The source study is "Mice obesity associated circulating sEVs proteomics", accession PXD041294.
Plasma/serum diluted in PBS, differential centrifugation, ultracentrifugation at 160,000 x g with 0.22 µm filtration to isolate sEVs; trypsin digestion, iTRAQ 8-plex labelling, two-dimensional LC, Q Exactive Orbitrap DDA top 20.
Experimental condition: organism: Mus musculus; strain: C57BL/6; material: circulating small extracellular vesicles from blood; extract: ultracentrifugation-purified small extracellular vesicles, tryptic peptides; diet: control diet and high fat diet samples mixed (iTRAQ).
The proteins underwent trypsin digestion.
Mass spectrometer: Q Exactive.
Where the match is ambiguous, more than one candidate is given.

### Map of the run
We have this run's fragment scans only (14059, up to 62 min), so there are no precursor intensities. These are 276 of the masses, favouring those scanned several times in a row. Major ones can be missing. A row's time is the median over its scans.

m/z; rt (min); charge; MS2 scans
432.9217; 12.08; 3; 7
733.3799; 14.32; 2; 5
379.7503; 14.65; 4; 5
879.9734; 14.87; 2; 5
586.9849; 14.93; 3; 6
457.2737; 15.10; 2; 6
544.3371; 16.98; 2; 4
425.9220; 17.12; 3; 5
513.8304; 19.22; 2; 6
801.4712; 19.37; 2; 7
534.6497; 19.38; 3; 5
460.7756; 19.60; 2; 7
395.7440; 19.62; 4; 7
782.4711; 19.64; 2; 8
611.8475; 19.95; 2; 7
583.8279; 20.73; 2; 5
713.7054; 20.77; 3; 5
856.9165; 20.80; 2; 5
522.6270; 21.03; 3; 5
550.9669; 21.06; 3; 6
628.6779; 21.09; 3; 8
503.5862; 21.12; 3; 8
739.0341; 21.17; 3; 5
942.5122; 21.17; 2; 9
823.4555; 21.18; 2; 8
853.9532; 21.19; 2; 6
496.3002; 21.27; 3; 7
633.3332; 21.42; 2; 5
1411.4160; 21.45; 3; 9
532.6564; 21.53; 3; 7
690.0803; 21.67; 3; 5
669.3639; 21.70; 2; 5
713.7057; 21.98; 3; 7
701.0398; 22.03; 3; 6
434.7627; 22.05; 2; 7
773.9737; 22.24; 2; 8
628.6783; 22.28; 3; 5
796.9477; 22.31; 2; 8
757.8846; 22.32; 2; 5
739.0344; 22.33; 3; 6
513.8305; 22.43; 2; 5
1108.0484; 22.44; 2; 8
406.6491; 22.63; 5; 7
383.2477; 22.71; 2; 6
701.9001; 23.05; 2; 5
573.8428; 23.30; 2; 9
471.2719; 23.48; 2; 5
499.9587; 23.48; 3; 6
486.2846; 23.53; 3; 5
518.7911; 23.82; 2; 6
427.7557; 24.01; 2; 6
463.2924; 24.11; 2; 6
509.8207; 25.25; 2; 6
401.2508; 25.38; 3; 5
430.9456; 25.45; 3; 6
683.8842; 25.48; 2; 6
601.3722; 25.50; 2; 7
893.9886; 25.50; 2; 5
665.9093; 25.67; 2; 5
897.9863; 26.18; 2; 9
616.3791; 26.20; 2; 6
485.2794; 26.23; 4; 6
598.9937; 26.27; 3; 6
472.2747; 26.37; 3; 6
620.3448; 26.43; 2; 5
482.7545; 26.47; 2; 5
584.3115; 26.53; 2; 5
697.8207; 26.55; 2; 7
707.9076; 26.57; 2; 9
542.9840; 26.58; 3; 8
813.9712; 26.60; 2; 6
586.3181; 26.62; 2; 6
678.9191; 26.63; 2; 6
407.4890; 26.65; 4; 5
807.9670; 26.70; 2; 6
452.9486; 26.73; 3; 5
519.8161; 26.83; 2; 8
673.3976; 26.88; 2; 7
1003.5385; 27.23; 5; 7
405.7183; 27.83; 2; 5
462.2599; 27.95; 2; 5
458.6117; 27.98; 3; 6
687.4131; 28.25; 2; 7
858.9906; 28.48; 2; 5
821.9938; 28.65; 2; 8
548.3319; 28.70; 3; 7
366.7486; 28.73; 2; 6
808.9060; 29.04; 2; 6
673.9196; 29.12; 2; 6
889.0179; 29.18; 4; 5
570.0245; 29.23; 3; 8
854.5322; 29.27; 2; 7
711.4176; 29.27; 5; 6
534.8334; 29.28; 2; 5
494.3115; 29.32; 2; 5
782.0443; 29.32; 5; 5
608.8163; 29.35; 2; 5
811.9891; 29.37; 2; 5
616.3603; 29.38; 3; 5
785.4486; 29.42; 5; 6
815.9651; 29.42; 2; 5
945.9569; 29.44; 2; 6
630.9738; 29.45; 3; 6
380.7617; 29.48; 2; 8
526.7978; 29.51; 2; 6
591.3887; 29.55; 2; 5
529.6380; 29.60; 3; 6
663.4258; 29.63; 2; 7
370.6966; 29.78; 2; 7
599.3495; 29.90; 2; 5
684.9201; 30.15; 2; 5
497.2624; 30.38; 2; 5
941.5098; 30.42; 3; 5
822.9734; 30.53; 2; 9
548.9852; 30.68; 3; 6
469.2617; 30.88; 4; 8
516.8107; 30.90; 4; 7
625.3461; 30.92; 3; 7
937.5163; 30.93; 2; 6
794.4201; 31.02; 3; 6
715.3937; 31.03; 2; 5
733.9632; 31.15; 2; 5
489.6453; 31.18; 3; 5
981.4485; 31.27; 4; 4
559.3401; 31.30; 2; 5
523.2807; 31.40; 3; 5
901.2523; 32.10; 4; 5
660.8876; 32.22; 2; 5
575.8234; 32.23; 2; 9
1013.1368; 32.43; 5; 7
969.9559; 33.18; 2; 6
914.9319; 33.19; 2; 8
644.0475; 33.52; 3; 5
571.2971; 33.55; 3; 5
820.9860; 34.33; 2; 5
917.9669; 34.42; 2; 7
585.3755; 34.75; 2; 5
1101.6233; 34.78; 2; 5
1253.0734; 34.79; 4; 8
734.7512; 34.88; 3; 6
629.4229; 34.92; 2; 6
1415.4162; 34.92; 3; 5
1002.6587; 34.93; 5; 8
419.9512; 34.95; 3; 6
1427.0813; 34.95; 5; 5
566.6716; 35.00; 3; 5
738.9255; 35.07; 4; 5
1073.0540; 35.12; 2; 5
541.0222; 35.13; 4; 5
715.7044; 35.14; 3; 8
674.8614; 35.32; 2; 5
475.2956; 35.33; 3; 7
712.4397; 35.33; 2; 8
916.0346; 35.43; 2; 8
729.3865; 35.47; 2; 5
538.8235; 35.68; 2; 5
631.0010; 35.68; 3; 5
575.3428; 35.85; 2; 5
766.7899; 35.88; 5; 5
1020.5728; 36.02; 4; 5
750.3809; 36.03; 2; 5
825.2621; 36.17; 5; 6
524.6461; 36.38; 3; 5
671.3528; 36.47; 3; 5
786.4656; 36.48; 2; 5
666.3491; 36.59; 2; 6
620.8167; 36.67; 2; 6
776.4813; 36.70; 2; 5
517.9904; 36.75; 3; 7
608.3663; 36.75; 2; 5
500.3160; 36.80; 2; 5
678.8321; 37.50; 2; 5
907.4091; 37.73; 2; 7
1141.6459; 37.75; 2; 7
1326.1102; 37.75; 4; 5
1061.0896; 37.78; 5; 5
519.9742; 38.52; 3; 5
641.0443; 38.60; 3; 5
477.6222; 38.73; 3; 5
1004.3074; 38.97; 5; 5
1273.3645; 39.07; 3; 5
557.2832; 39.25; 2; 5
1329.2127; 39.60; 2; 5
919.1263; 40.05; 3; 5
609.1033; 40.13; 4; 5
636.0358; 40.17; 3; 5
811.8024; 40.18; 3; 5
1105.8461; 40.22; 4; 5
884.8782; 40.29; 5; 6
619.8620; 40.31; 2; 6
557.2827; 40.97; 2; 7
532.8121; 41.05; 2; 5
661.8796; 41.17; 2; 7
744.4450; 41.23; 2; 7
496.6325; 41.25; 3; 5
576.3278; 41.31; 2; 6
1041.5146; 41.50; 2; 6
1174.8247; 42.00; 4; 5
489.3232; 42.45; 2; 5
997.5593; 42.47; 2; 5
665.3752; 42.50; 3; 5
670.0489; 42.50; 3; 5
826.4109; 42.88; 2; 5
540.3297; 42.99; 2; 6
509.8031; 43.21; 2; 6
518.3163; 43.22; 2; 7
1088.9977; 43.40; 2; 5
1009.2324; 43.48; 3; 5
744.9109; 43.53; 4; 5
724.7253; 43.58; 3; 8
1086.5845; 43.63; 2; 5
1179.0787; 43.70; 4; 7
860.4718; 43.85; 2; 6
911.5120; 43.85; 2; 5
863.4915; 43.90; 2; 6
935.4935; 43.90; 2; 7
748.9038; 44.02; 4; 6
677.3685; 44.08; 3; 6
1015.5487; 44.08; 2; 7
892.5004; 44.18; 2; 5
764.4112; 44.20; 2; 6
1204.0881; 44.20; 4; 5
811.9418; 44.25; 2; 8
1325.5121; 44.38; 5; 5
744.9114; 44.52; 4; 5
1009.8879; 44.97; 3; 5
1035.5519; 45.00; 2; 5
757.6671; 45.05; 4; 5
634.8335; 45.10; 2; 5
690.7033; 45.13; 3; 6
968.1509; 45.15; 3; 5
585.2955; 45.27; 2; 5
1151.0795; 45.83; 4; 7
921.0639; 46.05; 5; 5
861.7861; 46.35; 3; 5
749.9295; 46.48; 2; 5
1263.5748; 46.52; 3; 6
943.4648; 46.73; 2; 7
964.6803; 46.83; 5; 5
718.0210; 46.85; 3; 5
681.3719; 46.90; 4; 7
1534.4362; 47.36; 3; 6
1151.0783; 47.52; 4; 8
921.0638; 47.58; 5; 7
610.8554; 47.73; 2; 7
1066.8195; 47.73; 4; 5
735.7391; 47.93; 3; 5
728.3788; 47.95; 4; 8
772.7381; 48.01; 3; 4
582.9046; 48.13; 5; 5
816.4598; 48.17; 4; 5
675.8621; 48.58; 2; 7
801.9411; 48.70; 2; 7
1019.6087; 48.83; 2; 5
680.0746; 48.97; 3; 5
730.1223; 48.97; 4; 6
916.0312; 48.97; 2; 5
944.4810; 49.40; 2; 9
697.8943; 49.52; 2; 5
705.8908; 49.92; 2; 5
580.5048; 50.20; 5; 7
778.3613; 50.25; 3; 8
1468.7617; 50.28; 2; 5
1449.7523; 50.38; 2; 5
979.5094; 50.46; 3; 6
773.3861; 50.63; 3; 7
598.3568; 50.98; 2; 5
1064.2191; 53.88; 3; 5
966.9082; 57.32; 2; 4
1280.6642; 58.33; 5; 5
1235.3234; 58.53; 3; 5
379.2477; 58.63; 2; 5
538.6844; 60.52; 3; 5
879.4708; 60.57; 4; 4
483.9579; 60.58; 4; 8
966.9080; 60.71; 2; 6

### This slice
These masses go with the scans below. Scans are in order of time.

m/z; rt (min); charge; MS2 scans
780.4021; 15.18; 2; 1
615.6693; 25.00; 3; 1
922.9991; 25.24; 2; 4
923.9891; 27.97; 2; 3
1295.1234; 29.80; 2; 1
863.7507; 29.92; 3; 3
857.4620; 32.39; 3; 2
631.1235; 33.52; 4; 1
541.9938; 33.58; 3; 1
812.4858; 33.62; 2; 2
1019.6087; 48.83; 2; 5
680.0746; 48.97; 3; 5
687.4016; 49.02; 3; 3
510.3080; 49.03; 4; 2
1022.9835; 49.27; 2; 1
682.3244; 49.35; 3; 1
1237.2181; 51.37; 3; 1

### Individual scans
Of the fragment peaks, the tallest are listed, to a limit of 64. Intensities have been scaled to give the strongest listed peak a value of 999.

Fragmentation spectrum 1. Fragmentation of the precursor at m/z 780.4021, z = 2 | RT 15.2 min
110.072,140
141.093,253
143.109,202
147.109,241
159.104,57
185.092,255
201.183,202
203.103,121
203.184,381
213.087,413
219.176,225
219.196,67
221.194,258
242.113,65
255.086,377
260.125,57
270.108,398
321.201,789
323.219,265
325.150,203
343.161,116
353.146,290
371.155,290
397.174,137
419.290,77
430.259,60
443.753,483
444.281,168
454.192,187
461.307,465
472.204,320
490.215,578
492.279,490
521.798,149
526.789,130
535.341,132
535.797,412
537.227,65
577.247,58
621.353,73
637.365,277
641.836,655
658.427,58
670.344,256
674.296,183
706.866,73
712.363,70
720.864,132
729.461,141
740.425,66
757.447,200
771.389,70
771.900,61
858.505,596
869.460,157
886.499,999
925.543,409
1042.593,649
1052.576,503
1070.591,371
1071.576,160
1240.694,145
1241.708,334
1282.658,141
Proposed sequence: [+304.2054]-RPGAAEPSPDGTT (near certain)
Ion assignments: b6 (886.499), b10++ (641.836), a8 (1042.593), a6 (858.505), y5 (490.215), b8-H2O (1052.576), b7++ (492.279), b6++ (443.753), b1 (461.307), int(PD) (213.087), b8++ (535.797), int(PDG) (270.108), b8 (1070.591), y5-H2O (472.204), int(PDGT) (371.155), b11++ (670.344), int(PS) (185.092), b5 (757.447), int(PSPDG) (454.192), y7 (674.296), b6-NH3 (869.460), a5 (729.461), b10 (1282.658), b12++ (720.864), b8-H2O++ (526.789), y2-H2O (203.103), precursor-H2O++ (771.389), b12-NH3++ (712.363), b5-NH3 (740.425), precursor-NH3++ (771.900), y6 (577.247), y3-H2O (260.125)

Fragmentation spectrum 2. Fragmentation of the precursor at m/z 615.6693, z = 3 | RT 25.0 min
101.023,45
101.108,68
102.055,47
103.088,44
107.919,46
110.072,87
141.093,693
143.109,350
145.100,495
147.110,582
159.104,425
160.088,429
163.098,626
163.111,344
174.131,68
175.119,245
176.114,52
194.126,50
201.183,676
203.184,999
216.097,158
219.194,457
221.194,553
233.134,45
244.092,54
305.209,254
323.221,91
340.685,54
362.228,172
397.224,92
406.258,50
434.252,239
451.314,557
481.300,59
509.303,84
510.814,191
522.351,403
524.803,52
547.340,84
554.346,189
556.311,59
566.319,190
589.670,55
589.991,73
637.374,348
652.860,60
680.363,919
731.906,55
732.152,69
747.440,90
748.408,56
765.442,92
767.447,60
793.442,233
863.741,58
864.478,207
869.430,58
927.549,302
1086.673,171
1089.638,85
Proposed sequence: [+304.2054]-GFGNIATNEDAK[+304.2054] (near certain)
Ion assignments: b4 (680.363), y1 (451.314), y2 (522.351), y3 (637.374), whole tag (305.209), b5 (793.442), b6 (864.478), b3 (566.319), b1 (362.228), b2 (509.303), a2 (481.300), y4-H2O (748.408), imm E (102.055)

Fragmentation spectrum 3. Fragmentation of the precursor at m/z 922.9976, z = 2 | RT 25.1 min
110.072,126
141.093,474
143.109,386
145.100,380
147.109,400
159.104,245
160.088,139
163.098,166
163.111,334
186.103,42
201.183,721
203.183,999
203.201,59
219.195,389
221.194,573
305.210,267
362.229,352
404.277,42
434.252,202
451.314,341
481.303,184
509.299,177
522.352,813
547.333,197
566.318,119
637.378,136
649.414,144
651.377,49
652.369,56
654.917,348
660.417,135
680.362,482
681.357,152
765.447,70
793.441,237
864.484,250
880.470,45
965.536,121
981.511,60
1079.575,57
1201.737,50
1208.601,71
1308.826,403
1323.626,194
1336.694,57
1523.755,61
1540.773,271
The same neutral mass as scan 2, in a different charge state and at about the same time. The peaks in common include scan 2's b2, b3, b4, b5, b6, y1, y2 and y3.
Proposed sequence: [+304.2054]-GFGNIATNEDAK[+304.2054] (near certain)
Ion assignments: y2 (522.352), b4 (680.362), b1 (362.229), y1 (451.314), whole tag (305.210), b6 (864.484), b5 (793.441), b10 (1323.626), a2 (481.303), b2 (509.299), y3 (637.378), b7 (965.536), b3 (566.318), b9 (1208.601), a5 (765.447), y6 (981.511), y10 (1336.694), b8 (1079.575), a4 (652.369), y5 (880.470)

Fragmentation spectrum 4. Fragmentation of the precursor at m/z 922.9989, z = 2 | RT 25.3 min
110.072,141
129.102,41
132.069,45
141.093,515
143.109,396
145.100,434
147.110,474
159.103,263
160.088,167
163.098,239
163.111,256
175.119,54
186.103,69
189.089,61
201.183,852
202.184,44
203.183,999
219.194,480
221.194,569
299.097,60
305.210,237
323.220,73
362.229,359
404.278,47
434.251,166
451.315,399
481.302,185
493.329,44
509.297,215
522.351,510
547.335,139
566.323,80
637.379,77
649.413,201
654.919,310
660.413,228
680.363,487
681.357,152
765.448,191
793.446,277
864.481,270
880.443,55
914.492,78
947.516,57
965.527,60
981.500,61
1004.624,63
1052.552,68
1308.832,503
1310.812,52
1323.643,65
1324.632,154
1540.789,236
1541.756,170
The same precursor as scan 3 and at about the same time. The peaks in common include that scan's b5, b6, b7, b10, y1, y2, y3 and y6.
Proposed sequence: [+304.2054]-GFGNIATNEDAK[+304.2054] (near certain)
Ion assignments: y2 (522.351), b4 (680.363), y1 (451.315), b1 (362.229), b5 (793.446), b6 (864.481), whole tag (305.210), b2 (509.297), a5 (765.448), a2 (481.302), b3 (566.323), precursor-NH3++ (914.492), y3 (637.379), y7 (1052.552), b10 (1323.643), y6 (981.500), b7 (965.527), b7-H2O (947.516)

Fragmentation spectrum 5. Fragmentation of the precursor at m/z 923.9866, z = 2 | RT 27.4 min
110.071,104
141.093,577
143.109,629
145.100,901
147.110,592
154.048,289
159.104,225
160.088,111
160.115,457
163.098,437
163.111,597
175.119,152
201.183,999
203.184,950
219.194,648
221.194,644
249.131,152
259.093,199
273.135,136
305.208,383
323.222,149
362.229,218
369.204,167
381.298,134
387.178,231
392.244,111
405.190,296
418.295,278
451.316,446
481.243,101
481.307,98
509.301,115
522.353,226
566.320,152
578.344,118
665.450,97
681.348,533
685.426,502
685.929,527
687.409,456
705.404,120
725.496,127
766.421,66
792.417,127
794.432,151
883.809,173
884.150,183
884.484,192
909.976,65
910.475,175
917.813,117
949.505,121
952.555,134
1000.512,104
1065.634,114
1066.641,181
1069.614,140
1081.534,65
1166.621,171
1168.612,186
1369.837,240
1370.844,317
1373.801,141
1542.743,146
Against scan 2, this peptide measures about 1.97 Da heavier. The peaks in common include that scan's b1, b2, b3, y1 and y2.
Proposed sequence: [+304.2054]-GFGN[+0.9840]IATN[+0.9840]EDAK[+304.2054] (likely)
Ion assignments: b4 (681.348), y1 (451.316), y2 (522.353), b1 (362.229), y8 (1166.621), b3 (566.320), b5 (794.432), b2 (509.301), a2 (481.307), y4 (766.421), b8 (1081.534)

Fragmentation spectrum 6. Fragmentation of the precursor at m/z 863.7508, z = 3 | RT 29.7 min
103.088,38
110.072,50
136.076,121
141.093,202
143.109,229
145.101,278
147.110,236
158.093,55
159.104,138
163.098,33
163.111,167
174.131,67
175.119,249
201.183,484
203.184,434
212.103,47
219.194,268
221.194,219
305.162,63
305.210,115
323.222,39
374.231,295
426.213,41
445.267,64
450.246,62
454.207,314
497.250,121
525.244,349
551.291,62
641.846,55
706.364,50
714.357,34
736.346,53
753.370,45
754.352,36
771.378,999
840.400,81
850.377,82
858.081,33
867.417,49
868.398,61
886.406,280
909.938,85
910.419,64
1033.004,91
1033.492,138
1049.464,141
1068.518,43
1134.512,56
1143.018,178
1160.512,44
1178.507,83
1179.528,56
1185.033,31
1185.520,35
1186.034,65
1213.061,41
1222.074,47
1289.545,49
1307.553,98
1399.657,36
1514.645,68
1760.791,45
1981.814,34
Proposed sequence: [+304.2054]-C[+45.9877]APNNK[+304.2054]EEYN[+0.9840]GYTGAFR (very likely)
Ion assignments: y7 (771.378), b2 (525.244), b1 (454.207), y8 (886.406), y1 (175.119), y9 (1049.464), imm Y (136.076), a2 (497.250), whole tag (305.210), y11 (1307.553), y15++ (1033.004), b10++ (909.938), y10 (1178.507), b5 (850.377), y2-NH3 (305.162), y5 (551.291), y4 (450.246), y8-H2O (868.398), b15++ (1134.512), y1-NH3 (158.093), b6++ (641.846), b4 (736.346), b7++ (706.364), y11-H2O (1289.545), int(PN) (212.103), y7-H2O (753.370), y10-H2O (1160.512), y16++ (1068.518), a1 (426.213), y7-NH3 (754.352), y6 (714.357), precursor-NH3+++ (858.081)

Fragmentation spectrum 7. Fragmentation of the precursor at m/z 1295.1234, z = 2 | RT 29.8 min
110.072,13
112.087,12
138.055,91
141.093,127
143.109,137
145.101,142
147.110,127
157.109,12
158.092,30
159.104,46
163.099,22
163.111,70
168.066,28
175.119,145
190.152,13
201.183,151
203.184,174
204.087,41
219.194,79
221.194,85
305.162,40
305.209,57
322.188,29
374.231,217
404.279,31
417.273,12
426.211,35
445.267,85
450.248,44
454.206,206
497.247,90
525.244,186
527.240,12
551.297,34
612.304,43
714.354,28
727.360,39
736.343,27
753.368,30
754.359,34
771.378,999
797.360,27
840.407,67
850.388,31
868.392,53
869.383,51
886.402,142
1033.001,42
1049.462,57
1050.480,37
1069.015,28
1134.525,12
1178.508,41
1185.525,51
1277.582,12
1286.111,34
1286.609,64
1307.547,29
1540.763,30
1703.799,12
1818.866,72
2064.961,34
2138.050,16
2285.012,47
The same neutral mass as scan 6, in a different charge state and at about the same time. The peaks in common include scan 6's y5, y6, y7, y8, y9, y10, y11 and y15++.
Proposed sequence: [+304.2054]-C[+45.9877]APNNK[+304.2054]EEYN[+0.9840]GYTGAFR (very likely)
Ion assignments: y7 (771.378), b1 (454.206), b2 (525.244), y1 (175.119), y8 (886.402), a2 (497.247), b10 (1818.866), precursor-NH3++ (1286.609), y9 (1049.462), y8-H2O (868.392), y8-NH3 (869.383), y4 (450.248), y15++ (1033.001), y10 (1178.508), y2-NH3 (305.162), a1 (426.211), precursor-H2O++ (1286.111), y7-NH3 (754.359), y15 (2064.961), y5 (551.297), b5 (850.388), y7-H2O (753.368), b8 (1540.763), y1-NH3 (158.092), y2 (322.188), y11 (1307.547), y6 (714.354), b4 (736.343), y1-H2O (157.109), b15++ (1134.525), imm R-NH3 (112.087)

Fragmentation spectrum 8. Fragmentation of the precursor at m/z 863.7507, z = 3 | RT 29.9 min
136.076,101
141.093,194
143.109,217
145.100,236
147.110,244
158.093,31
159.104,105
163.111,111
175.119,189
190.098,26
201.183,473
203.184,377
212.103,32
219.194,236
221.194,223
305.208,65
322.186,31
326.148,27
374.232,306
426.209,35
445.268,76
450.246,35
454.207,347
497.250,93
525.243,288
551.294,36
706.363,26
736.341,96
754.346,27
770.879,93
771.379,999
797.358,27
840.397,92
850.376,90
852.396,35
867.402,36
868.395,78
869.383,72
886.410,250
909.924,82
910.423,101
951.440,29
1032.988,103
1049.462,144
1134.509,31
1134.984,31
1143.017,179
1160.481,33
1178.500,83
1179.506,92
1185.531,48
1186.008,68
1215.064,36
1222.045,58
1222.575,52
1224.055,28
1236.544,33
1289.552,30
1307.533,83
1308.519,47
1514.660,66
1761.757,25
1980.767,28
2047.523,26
The same precursor as scan 6 and at about the same time. The peaks in common include that scan's y4, y5, y7, y8, y9, y10, y11 and y15++.
Proposed sequence: [+304.2054]-C[+45.9877]APNNK[+304.2054]EEYN[+0.9840]GYTGAFR (very likely)
Ion assignments: y7 (771.379), b1 (454.207), b2 (525.243), y8 (886.410), y1 (175.119), y9 (1049.462), y15++ (1032.988), b10++ M+1 (910.423), imm Y (136.076), b4 (736.341), a2 (497.250), b8++ (770.879), y10 M+1 (1179.506), b5 (850.376), y11 (1307.533), y10 (1178.500), b10++ (909.924), y8-H2O (868.395), y8-NH3 (869.383), whole tag (305.208), y5 (551.294), a1 (426.209), y4 (450.246), y10-H2O (1160.481), int(PN) (212.103), b15++ (1134.509), y2 (322.186), y1-NH3 (158.093), y11-H2O (1289.552), y7-NH3 (754.346), b7++ (706.363)

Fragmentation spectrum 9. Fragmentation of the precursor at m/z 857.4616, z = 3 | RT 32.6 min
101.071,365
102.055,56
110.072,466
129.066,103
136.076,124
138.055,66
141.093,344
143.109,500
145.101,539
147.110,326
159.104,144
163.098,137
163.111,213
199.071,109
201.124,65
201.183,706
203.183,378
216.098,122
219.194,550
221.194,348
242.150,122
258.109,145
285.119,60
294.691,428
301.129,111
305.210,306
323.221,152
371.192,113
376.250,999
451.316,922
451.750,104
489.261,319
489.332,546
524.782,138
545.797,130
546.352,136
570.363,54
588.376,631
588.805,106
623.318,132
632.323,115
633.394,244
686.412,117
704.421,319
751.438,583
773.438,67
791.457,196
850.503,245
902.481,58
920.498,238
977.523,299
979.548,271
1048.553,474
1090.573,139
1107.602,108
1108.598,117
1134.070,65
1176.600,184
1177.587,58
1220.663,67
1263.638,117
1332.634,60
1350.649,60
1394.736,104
Proposed sequence: [+304.2054]-AIGSASEGAQSSLQEVYHK[+304.2054] (near certain)
Ion assignments: b1 (376.250), y1 (451.316), y2 (588.376), y3 (751.438), b2 (489.332), b9 (1048.553), imm H (110.072), y2++ (294.691), imm Q (101.071), b5 (704.421), whole tag (305.210), b8 (977.523), y5 (979.548), y4 (850.503), b4 (633.394), b7 (920.498), b6 (791.457), b10 (1176.600), int(QE) (258.109), y6-NH3 (1090.573), b3 (546.352), y6-NH3++ (545.797), imm Y (136.076), int(LQ) (242.150), int(QS) (216.098), y6 M+1 (1108.598), b5-H2O (686.412), b11 (1263.638), int(LQE) (371.192), int(YH) (301.129), y6 (1107.602), y9 (1394.736), int(GA) (129.066), b6-H2O (773.438), int(SL) (201.124), b7-H2O (902.481), imm E (102.055), y2-H2O (570.363)

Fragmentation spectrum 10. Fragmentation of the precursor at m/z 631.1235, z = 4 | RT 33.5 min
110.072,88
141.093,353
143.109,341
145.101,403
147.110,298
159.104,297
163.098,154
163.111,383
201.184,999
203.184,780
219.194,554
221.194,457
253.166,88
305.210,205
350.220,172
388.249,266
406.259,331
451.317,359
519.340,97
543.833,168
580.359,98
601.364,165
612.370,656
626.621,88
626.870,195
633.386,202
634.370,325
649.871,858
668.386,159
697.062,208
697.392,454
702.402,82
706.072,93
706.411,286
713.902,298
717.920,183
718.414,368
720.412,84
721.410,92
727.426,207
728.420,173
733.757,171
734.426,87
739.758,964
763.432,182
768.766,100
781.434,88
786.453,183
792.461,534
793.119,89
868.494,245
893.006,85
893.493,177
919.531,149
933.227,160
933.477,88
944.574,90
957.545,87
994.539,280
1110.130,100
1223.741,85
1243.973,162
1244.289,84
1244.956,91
Proposed sequence: [+304.2054]-TINSPLRPN[+0.9840]QVIRFEK[+304.2054] (near certain)
Ion assignments: b9++ (649.871), y7++ (612.370), y9++ (718.414), y1 (451.317), b1 (406.259), b10++ (713.902), y3 (727.426), whole tag (305.210), b3 (633.386), precursor-NH3++++ (626.870), b11++ (763.432), b7++ (543.833), y12+++ (601.364), y14+++ (668.386), y2 (580.359), b2 (519.340), y15+++ (706.072), precursor-H2O++++ (626.621), y7 (1223.741), y12-NH3++ (893.006), b4 (720.412), b4-H2O (702.402)

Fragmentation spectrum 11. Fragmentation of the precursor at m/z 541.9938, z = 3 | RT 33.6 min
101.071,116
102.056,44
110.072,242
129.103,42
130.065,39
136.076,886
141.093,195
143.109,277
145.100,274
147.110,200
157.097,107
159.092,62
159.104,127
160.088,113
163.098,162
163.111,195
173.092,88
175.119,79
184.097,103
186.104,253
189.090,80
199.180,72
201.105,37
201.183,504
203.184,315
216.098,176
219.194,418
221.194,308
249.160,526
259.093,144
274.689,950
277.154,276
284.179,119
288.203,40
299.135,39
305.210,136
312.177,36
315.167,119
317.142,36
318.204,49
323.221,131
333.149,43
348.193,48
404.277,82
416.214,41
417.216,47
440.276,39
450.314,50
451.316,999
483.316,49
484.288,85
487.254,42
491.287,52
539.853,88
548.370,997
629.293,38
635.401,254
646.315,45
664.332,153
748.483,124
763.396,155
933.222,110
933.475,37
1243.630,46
Proposed sequence: YLATSQVLLSPK[+304.2054] (near certain)
Ion assignments: y1 (451.316), y2 (548.370), y2++ (274.689), imm Y (136.076), a2 (249.160), b2 (277.154), y3 (635.401), int(SQ) (216.098), b7 (763.396), b6 (664.332), whole tag (305.210), y4 (748.483), int(SQV) (315.167), imm Q (101.071), int(AT) (173.092), y3++ (318.204), b3 (348.193), b6-H2O (646.315), int(TSQV) (416.214), int(TSQ-H2O) (299.135), int(TSQ) (317.142)

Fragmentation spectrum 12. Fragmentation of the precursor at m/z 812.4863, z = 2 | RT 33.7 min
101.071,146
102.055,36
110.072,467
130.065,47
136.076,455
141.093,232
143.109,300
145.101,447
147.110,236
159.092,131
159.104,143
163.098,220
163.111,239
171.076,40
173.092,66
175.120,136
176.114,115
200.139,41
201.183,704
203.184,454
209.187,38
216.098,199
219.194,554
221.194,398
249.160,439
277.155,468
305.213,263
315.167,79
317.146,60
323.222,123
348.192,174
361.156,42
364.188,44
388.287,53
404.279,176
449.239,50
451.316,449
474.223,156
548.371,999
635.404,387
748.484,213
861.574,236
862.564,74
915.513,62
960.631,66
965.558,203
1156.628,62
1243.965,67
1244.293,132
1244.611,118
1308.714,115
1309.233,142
Same neutral mass as scan 11, in a different charge state and at about the same time. Recurring here: scan 11's b2, b3, y1, y2, y3 and y4.
Proposed sequence: YLATSQVLLSPK[+304.2054] (near certain)
Ion assignments: y2 (548.371), b2 (277.155), imm Y (136.076), y1 (451.316), a2 (249.160), y3 (635.404), whole tag (305.213), y5 (861.574), y4 (748.484), b3 (348.192), imm Q (101.071), int(SQV) (315.167), y6 (960.631), b11-NH3 (1156.628), int(TSQ) (317.146), b4 (449.239)

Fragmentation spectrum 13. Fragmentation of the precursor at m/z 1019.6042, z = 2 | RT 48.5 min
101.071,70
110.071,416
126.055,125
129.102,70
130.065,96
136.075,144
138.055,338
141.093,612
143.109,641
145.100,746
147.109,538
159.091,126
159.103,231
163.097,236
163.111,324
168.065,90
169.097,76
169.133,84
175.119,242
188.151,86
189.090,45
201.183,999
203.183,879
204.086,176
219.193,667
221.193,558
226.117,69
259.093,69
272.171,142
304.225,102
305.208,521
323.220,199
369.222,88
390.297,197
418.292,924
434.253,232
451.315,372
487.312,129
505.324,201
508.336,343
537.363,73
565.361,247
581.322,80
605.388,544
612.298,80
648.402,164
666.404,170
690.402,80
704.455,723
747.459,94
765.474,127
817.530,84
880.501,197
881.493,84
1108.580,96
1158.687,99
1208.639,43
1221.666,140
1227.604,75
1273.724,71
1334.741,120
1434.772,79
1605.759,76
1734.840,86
Proposed sequence: [+304.2054]-IFTVDNNLLPVGK[+304.2054] (near certain)
Ion assignments: b1 (418.292), y4 (704.455), whole tag (305.208), y1 (451.315), y2 (508.336), b2 (565.361), a1 (390.297), b5 (880.501), b3 (666.404), b3-H2O (648.402), b8 (1221.666), b4 (765.474), b9 (1334.741), y8 (1158.687), b7 (1108.580), b4-H2O (747.459), y5 (817.530), a2 (537.363), y9 (1273.724)

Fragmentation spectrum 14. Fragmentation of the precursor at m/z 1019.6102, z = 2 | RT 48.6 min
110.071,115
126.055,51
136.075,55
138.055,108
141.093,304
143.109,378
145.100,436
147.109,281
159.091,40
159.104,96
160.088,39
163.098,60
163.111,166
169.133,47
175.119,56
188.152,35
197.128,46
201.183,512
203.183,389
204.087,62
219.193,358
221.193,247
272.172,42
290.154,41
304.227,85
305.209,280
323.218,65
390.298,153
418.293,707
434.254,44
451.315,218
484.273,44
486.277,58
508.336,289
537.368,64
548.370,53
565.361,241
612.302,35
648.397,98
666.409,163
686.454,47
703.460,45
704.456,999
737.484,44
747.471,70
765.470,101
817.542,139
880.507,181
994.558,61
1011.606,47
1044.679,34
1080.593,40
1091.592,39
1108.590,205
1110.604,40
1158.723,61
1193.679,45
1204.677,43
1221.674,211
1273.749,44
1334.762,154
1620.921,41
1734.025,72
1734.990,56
The same precursor as scan 13 and at about the same time. Recurring here: that scan's b7, b8, b9, y1, y2, y4, y5 and y9.
Proposed sequence: [+304.2054]-IFTVDNNLLPVGK[+304.2054] (near certain)
Ion assignments: y4 (704.456), b1 (418.293), y2 (508.336), whole tag (305.209), b2 (565.361), y1 (451.315), b8 (1221.674), b7 (1108.590), b5 (880.507), b3 (666.409), b9 (1334.762), a1 (390.298), y5 (817.542), b4 (765.470), b3-H2O (648.397), b4-H2O (747.471), a2 (537.368), y8 (1158.723), b6 (994.558), int(PV-CO) (169.133), int(PV) (197.128), a8 (1193.679), y9 (1273.749), a4 (737.484), y12 (1620.921), a7 (1080.593), y7 (1044.679)

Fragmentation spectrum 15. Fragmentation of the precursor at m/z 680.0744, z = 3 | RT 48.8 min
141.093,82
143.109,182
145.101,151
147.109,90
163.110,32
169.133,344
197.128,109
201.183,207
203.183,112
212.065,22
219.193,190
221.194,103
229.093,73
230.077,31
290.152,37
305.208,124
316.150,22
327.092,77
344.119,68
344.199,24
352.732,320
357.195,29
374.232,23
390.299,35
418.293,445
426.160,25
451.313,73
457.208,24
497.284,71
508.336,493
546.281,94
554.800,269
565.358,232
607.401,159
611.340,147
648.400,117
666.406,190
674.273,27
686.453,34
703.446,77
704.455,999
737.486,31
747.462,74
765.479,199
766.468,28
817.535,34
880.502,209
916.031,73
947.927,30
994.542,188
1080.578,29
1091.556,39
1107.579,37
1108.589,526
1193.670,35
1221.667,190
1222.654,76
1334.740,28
Same neutral mass as scan 14, in a different charge state and at about the same time. Shared peaks include that scan's b6, b7, b8, b9, y1, y2, y4 and y5.
Proposed sequence: [+304.2054]-IFTVDNNLLPVGK[+304.2054] (near certain)
Ion assignments: y4 (704.455), b7 (1108.589), y2 (508.336), b1 (418.293), int(PV-CO) (169.133), y4++ (352.732), b2 (565.358), b5 (880.502), b4 (765.479), b8 (1221.667), b3 (666.406), b6 (994.542), y3 (607.401), whole tag (305.208), b3-H2O (648.400), int(PV) (197.128), b4-H2O (747.462), y1 (451.313), int(NN) (229.093), int(DNN) (344.119), b7-NH3 (1091.556), a8 (1193.670), a1 (390.299), y5 (817.535), int(DN) (230.077), b9 (1334.740)

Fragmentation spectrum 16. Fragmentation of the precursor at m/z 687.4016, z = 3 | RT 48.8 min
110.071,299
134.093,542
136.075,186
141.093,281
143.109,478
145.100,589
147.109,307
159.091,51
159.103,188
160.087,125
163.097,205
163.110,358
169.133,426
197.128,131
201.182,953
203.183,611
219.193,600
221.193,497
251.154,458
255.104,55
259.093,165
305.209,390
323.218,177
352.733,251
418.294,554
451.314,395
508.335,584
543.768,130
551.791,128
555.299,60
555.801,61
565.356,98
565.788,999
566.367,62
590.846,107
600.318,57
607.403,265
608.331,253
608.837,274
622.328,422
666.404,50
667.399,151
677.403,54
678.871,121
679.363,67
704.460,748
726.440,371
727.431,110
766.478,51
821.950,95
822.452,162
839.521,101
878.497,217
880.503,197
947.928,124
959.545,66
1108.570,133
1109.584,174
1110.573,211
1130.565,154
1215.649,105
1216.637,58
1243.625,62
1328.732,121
Proposed sequence: no reliable match

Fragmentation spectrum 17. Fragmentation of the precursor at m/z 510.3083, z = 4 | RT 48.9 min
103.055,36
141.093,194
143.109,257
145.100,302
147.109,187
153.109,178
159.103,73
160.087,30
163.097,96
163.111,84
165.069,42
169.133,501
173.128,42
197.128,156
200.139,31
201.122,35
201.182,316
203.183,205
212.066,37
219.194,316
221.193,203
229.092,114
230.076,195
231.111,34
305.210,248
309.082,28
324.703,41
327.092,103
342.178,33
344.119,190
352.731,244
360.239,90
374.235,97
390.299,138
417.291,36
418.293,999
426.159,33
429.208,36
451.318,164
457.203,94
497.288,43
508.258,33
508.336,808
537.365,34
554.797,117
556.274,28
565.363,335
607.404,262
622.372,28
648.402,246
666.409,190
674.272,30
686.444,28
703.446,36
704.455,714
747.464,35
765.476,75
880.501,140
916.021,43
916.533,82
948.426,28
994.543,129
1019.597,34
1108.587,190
Same neutral mass as scan 14, in a different charge state and at about the same time. Recurring here: scan 14's b3, b4, b5, b6, b7, y1, y2 and y4.
Proposed sequence: [+304.2054]-IFTVDNNLLPVGK[+304.2054] (near certain)
Ion assignments: b1 (418.293), y2 (508.336), y4 (704.455), int(PV-CO) (169.133), b2 (565.363), y3 (607.404), whole tag (305.210), b3-H2O (648.402), y4++ (352.731), int(DN) (230.076), b7 (1108.587), int(DNN) (344.119), b3 (666.409), y1 (451.318), int(PV) (197.128), b5 (880.501), a1 (390.299), b6 (994.543), int(NN) (229.092), int(DNNL) (457.203), b4 (765.476), int(TV-CO) (173.128), int(TV) (201.122), b4-H2O (747.464), precursor++ (1019.597), a2 (537.365), y4-H2O (686.444)

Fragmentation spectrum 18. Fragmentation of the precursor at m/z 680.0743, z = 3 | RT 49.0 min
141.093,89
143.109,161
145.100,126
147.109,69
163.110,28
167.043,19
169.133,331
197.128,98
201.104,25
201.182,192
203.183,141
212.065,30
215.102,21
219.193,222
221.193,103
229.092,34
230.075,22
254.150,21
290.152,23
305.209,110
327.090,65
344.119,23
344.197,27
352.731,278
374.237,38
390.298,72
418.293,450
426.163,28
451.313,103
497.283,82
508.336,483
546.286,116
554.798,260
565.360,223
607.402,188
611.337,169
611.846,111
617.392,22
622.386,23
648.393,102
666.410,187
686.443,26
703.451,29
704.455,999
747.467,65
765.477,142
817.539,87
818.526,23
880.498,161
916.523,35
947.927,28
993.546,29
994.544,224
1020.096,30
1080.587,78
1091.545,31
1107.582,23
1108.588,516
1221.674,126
The same precursor as scan 15 and at about the same time. Recurring here: that scan's b7, b8, y1, y2, y3, y4, y4++ and y5.
Proposed sequence: [+304.2054]-IFTVDNNLLPVGK[+304.2054] (near certain)
Ion assignments: y4 (704.455), b7 (1108.588), y2 (508.336), b1 (418.293), int(PV-CO) (169.133), y4++ (352.731), b6 (994.544), b2 (565.360), y3 (607.402), b3 (666.410), b5 (880.498), b4 (765.477), b8 (1221.674), whole tag (305.209), y1 (451.313), b3-H2O (648.393), int(PV) (197.128), y5 (817.539), a7 (1080.587), a1 (390.298), b4-H2O (747.467), int(NN) (229.092), b7-NH3 (1091.545), y4-H2O (686.443), int(DNN) (344.119), int(DN) (230.075), int(VD) (215.102), int(PVG) (254.150)

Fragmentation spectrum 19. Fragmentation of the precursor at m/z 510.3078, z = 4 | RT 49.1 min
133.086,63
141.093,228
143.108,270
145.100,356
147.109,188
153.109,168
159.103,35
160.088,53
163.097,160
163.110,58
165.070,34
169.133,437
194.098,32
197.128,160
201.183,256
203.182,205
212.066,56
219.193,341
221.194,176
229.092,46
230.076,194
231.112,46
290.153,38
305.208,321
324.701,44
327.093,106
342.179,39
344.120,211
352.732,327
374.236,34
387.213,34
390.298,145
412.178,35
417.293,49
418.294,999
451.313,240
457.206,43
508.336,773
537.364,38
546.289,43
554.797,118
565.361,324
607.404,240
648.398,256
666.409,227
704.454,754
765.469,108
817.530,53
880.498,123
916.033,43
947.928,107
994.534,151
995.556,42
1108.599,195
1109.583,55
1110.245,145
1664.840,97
The same neutral mass as scan 15, at another charge and at about the same time. The peaks in common include scan 15's b6, b7, y1, y2, y3, y4, y4++ and y5.
Proposed sequence: [+304.2054]-IFTVDNNLLPVGK[+304.2054] (near certain)
Ion assignments: b1 (418.294), y2 (508.336), y4 (704.454), int(PV-CO) (169.133), y4++ (352.732), b2 (565.361), whole tag (305.208), b3-H2O (648.398), y3 (607.404), y1 (451.313), b3 (666.409), int(DNN) (344.120), b7 (1108.599), int(DN) (230.076), int(PV) (197.128), b6 (994.534), a1 (390.298), b5 (880.498), b4 (765.469), y5 (817.530), int(NN) (229.092), a2 (537.364)

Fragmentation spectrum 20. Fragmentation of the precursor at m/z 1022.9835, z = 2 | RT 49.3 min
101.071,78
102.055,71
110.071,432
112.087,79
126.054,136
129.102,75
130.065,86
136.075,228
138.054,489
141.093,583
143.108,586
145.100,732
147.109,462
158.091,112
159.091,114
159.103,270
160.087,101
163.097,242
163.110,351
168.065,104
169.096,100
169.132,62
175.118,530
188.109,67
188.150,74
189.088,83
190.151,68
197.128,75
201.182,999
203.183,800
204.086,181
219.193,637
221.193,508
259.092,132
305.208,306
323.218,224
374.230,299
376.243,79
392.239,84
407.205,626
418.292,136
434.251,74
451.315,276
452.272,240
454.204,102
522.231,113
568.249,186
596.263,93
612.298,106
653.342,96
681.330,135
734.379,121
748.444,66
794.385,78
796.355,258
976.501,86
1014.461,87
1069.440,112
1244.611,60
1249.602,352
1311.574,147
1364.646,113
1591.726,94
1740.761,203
Proposed sequence: [+304.2054]-C[+45.9877]NLDGSELEVIDTMR (very likely)
Ion assignments: y3 (407.205), y1 (175.118), y11 (1249.602), whole tag (305.208), b4 (796.355), b2 (568.249), b9 (1311.574), b3 (681.330), y6 (734.379), y4 (522.231), y12 (1364.646), y1-NH3 (158.091), b7 (1069.440), b1 (454.204), a3 (653.342), y14 (1591.726), precursor-NH3++ (1014.461), y8 (976.501), imm R-NH3 (112.087), imm E (102.055)

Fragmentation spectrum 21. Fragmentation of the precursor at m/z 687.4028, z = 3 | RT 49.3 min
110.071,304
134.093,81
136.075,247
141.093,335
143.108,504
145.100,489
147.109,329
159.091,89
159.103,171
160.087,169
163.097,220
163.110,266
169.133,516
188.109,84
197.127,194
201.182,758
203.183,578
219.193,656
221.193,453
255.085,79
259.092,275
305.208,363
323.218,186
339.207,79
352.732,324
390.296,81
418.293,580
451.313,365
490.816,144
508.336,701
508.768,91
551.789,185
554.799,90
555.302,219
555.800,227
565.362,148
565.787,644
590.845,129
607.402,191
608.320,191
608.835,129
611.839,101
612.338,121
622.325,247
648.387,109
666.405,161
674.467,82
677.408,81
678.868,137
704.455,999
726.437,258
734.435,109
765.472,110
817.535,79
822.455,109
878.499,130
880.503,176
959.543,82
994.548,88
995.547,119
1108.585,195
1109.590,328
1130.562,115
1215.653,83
Proposed sequence: not identified

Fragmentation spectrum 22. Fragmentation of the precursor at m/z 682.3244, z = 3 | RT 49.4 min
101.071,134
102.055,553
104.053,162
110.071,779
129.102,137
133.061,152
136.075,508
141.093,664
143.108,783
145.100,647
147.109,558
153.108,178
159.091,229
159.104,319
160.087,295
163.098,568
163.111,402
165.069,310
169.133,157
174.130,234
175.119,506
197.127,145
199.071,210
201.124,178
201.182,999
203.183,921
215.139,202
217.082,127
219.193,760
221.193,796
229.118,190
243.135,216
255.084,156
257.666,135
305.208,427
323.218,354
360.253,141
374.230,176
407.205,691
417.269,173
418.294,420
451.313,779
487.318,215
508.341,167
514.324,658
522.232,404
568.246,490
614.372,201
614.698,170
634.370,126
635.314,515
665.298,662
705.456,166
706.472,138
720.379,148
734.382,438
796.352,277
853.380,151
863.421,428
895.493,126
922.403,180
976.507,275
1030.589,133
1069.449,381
Same neutral mass as scan 20, in a different charge state and at about the same time. Shared peaks include scan 20's b2, b4, b7, y1, y3, y4, y6 and y8.
Proposed sequence: [+304.2054]-C[+45.9877]NLDGSELEVIDTMR (very likely)
Ion assignments: y3 (407.205), imm E (102.055), y5 (635.314), y1 (175.119), b2 (568.246), y6 (734.382), y7 (863.421), whole tag (305.208), y4 (522.232), b7 (1069.449), b4 (796.352), y8 (976.507), b6-H2O (922.403), imm M (104.053), b5 (853.380)

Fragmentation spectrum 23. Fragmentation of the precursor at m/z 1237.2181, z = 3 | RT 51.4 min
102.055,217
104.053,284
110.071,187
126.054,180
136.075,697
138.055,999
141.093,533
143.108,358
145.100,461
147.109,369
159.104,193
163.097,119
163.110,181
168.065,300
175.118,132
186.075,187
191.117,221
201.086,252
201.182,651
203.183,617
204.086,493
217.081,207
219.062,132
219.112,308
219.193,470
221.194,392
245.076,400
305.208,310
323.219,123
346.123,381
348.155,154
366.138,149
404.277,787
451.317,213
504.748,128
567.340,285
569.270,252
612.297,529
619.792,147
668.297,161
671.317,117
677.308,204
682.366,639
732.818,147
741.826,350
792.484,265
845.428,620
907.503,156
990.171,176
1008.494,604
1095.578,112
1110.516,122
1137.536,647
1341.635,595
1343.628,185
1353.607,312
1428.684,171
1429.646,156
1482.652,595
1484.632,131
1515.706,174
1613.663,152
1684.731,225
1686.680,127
Proposed sequence: [+304.2054]-VYDYYETDEMAFAEYSSPC[+45.9877]STDK[+304.2054]QNV (very likely)
Ion assignments: b1 (404.277), imm Y (136.075), b6 (1137.536), b3 (682.366), b4 (845.428), b5 (1008.494), y9 (1341.635), b9 (1482.652), int(ETD) (346.123), b8 (1353.607), whole tag (305.208), b2 (567.340), imm M (104.053), y4 (792.484), b11 (1684.731), imm E (102.055), y11 (1515.706), y10 (1428.684), y5 (907.503), int(FAE) (348.155), b10 (1613.663), y9++ (671.317), y7 (1095.578)

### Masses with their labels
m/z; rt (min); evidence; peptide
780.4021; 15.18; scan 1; [+304.2054]-RPGAAEPSPDGTT
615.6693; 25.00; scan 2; [+304.2054]-GFGNIATNEDAK[+304.2054]
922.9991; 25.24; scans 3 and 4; [+304.2054]-GFGNIATNEDAK[+304.2054]
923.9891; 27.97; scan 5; [+304.2054]-GFGN[+0.9840]IATN[+0.9840]EDAK[+304.2054] (uncertain)
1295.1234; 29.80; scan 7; [+304.2054]-C[+45.9877]APNNK[+304.2054]EEYN[+0.9840]GYTGAFR
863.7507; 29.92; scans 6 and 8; [+304.2054]-C[+45.9877]APNNK[+304.2054]EEYN[+0.9840]GYTGAFR
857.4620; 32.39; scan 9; [+304.2054]-AIGSASEGAQSSLQEVYHK[+304.2054]
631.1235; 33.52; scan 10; [+304.2054]-TINSPLRPN[+0.9840]QVIRFEK[+304.2054]
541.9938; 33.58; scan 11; YLATSQVLLSPK[+304.2054]
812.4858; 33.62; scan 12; YLATSQVLLSPK[+304.2054]
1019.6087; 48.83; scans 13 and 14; [+304.2054]-IFTVDNNLLPVGK[+304.2054]
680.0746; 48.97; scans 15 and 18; [+304.2054]-IFTVDNNLLPVGK[+304.2054]
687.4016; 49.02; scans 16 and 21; no label
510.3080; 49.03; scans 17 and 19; [+304.2054]-IFTVDNNLLPVGK[+304.2054]
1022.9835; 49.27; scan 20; [+304.2054]-C[+45.9877]NLDGSELEVIDTMR
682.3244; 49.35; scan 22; [+304.2054]-C[+45.9877]NLDGSELEVIDTMR
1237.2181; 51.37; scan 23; [+304.2054]-VYDYYETDEMAFAEYSSPC[+45.9877]STDK[+304.2054]QNV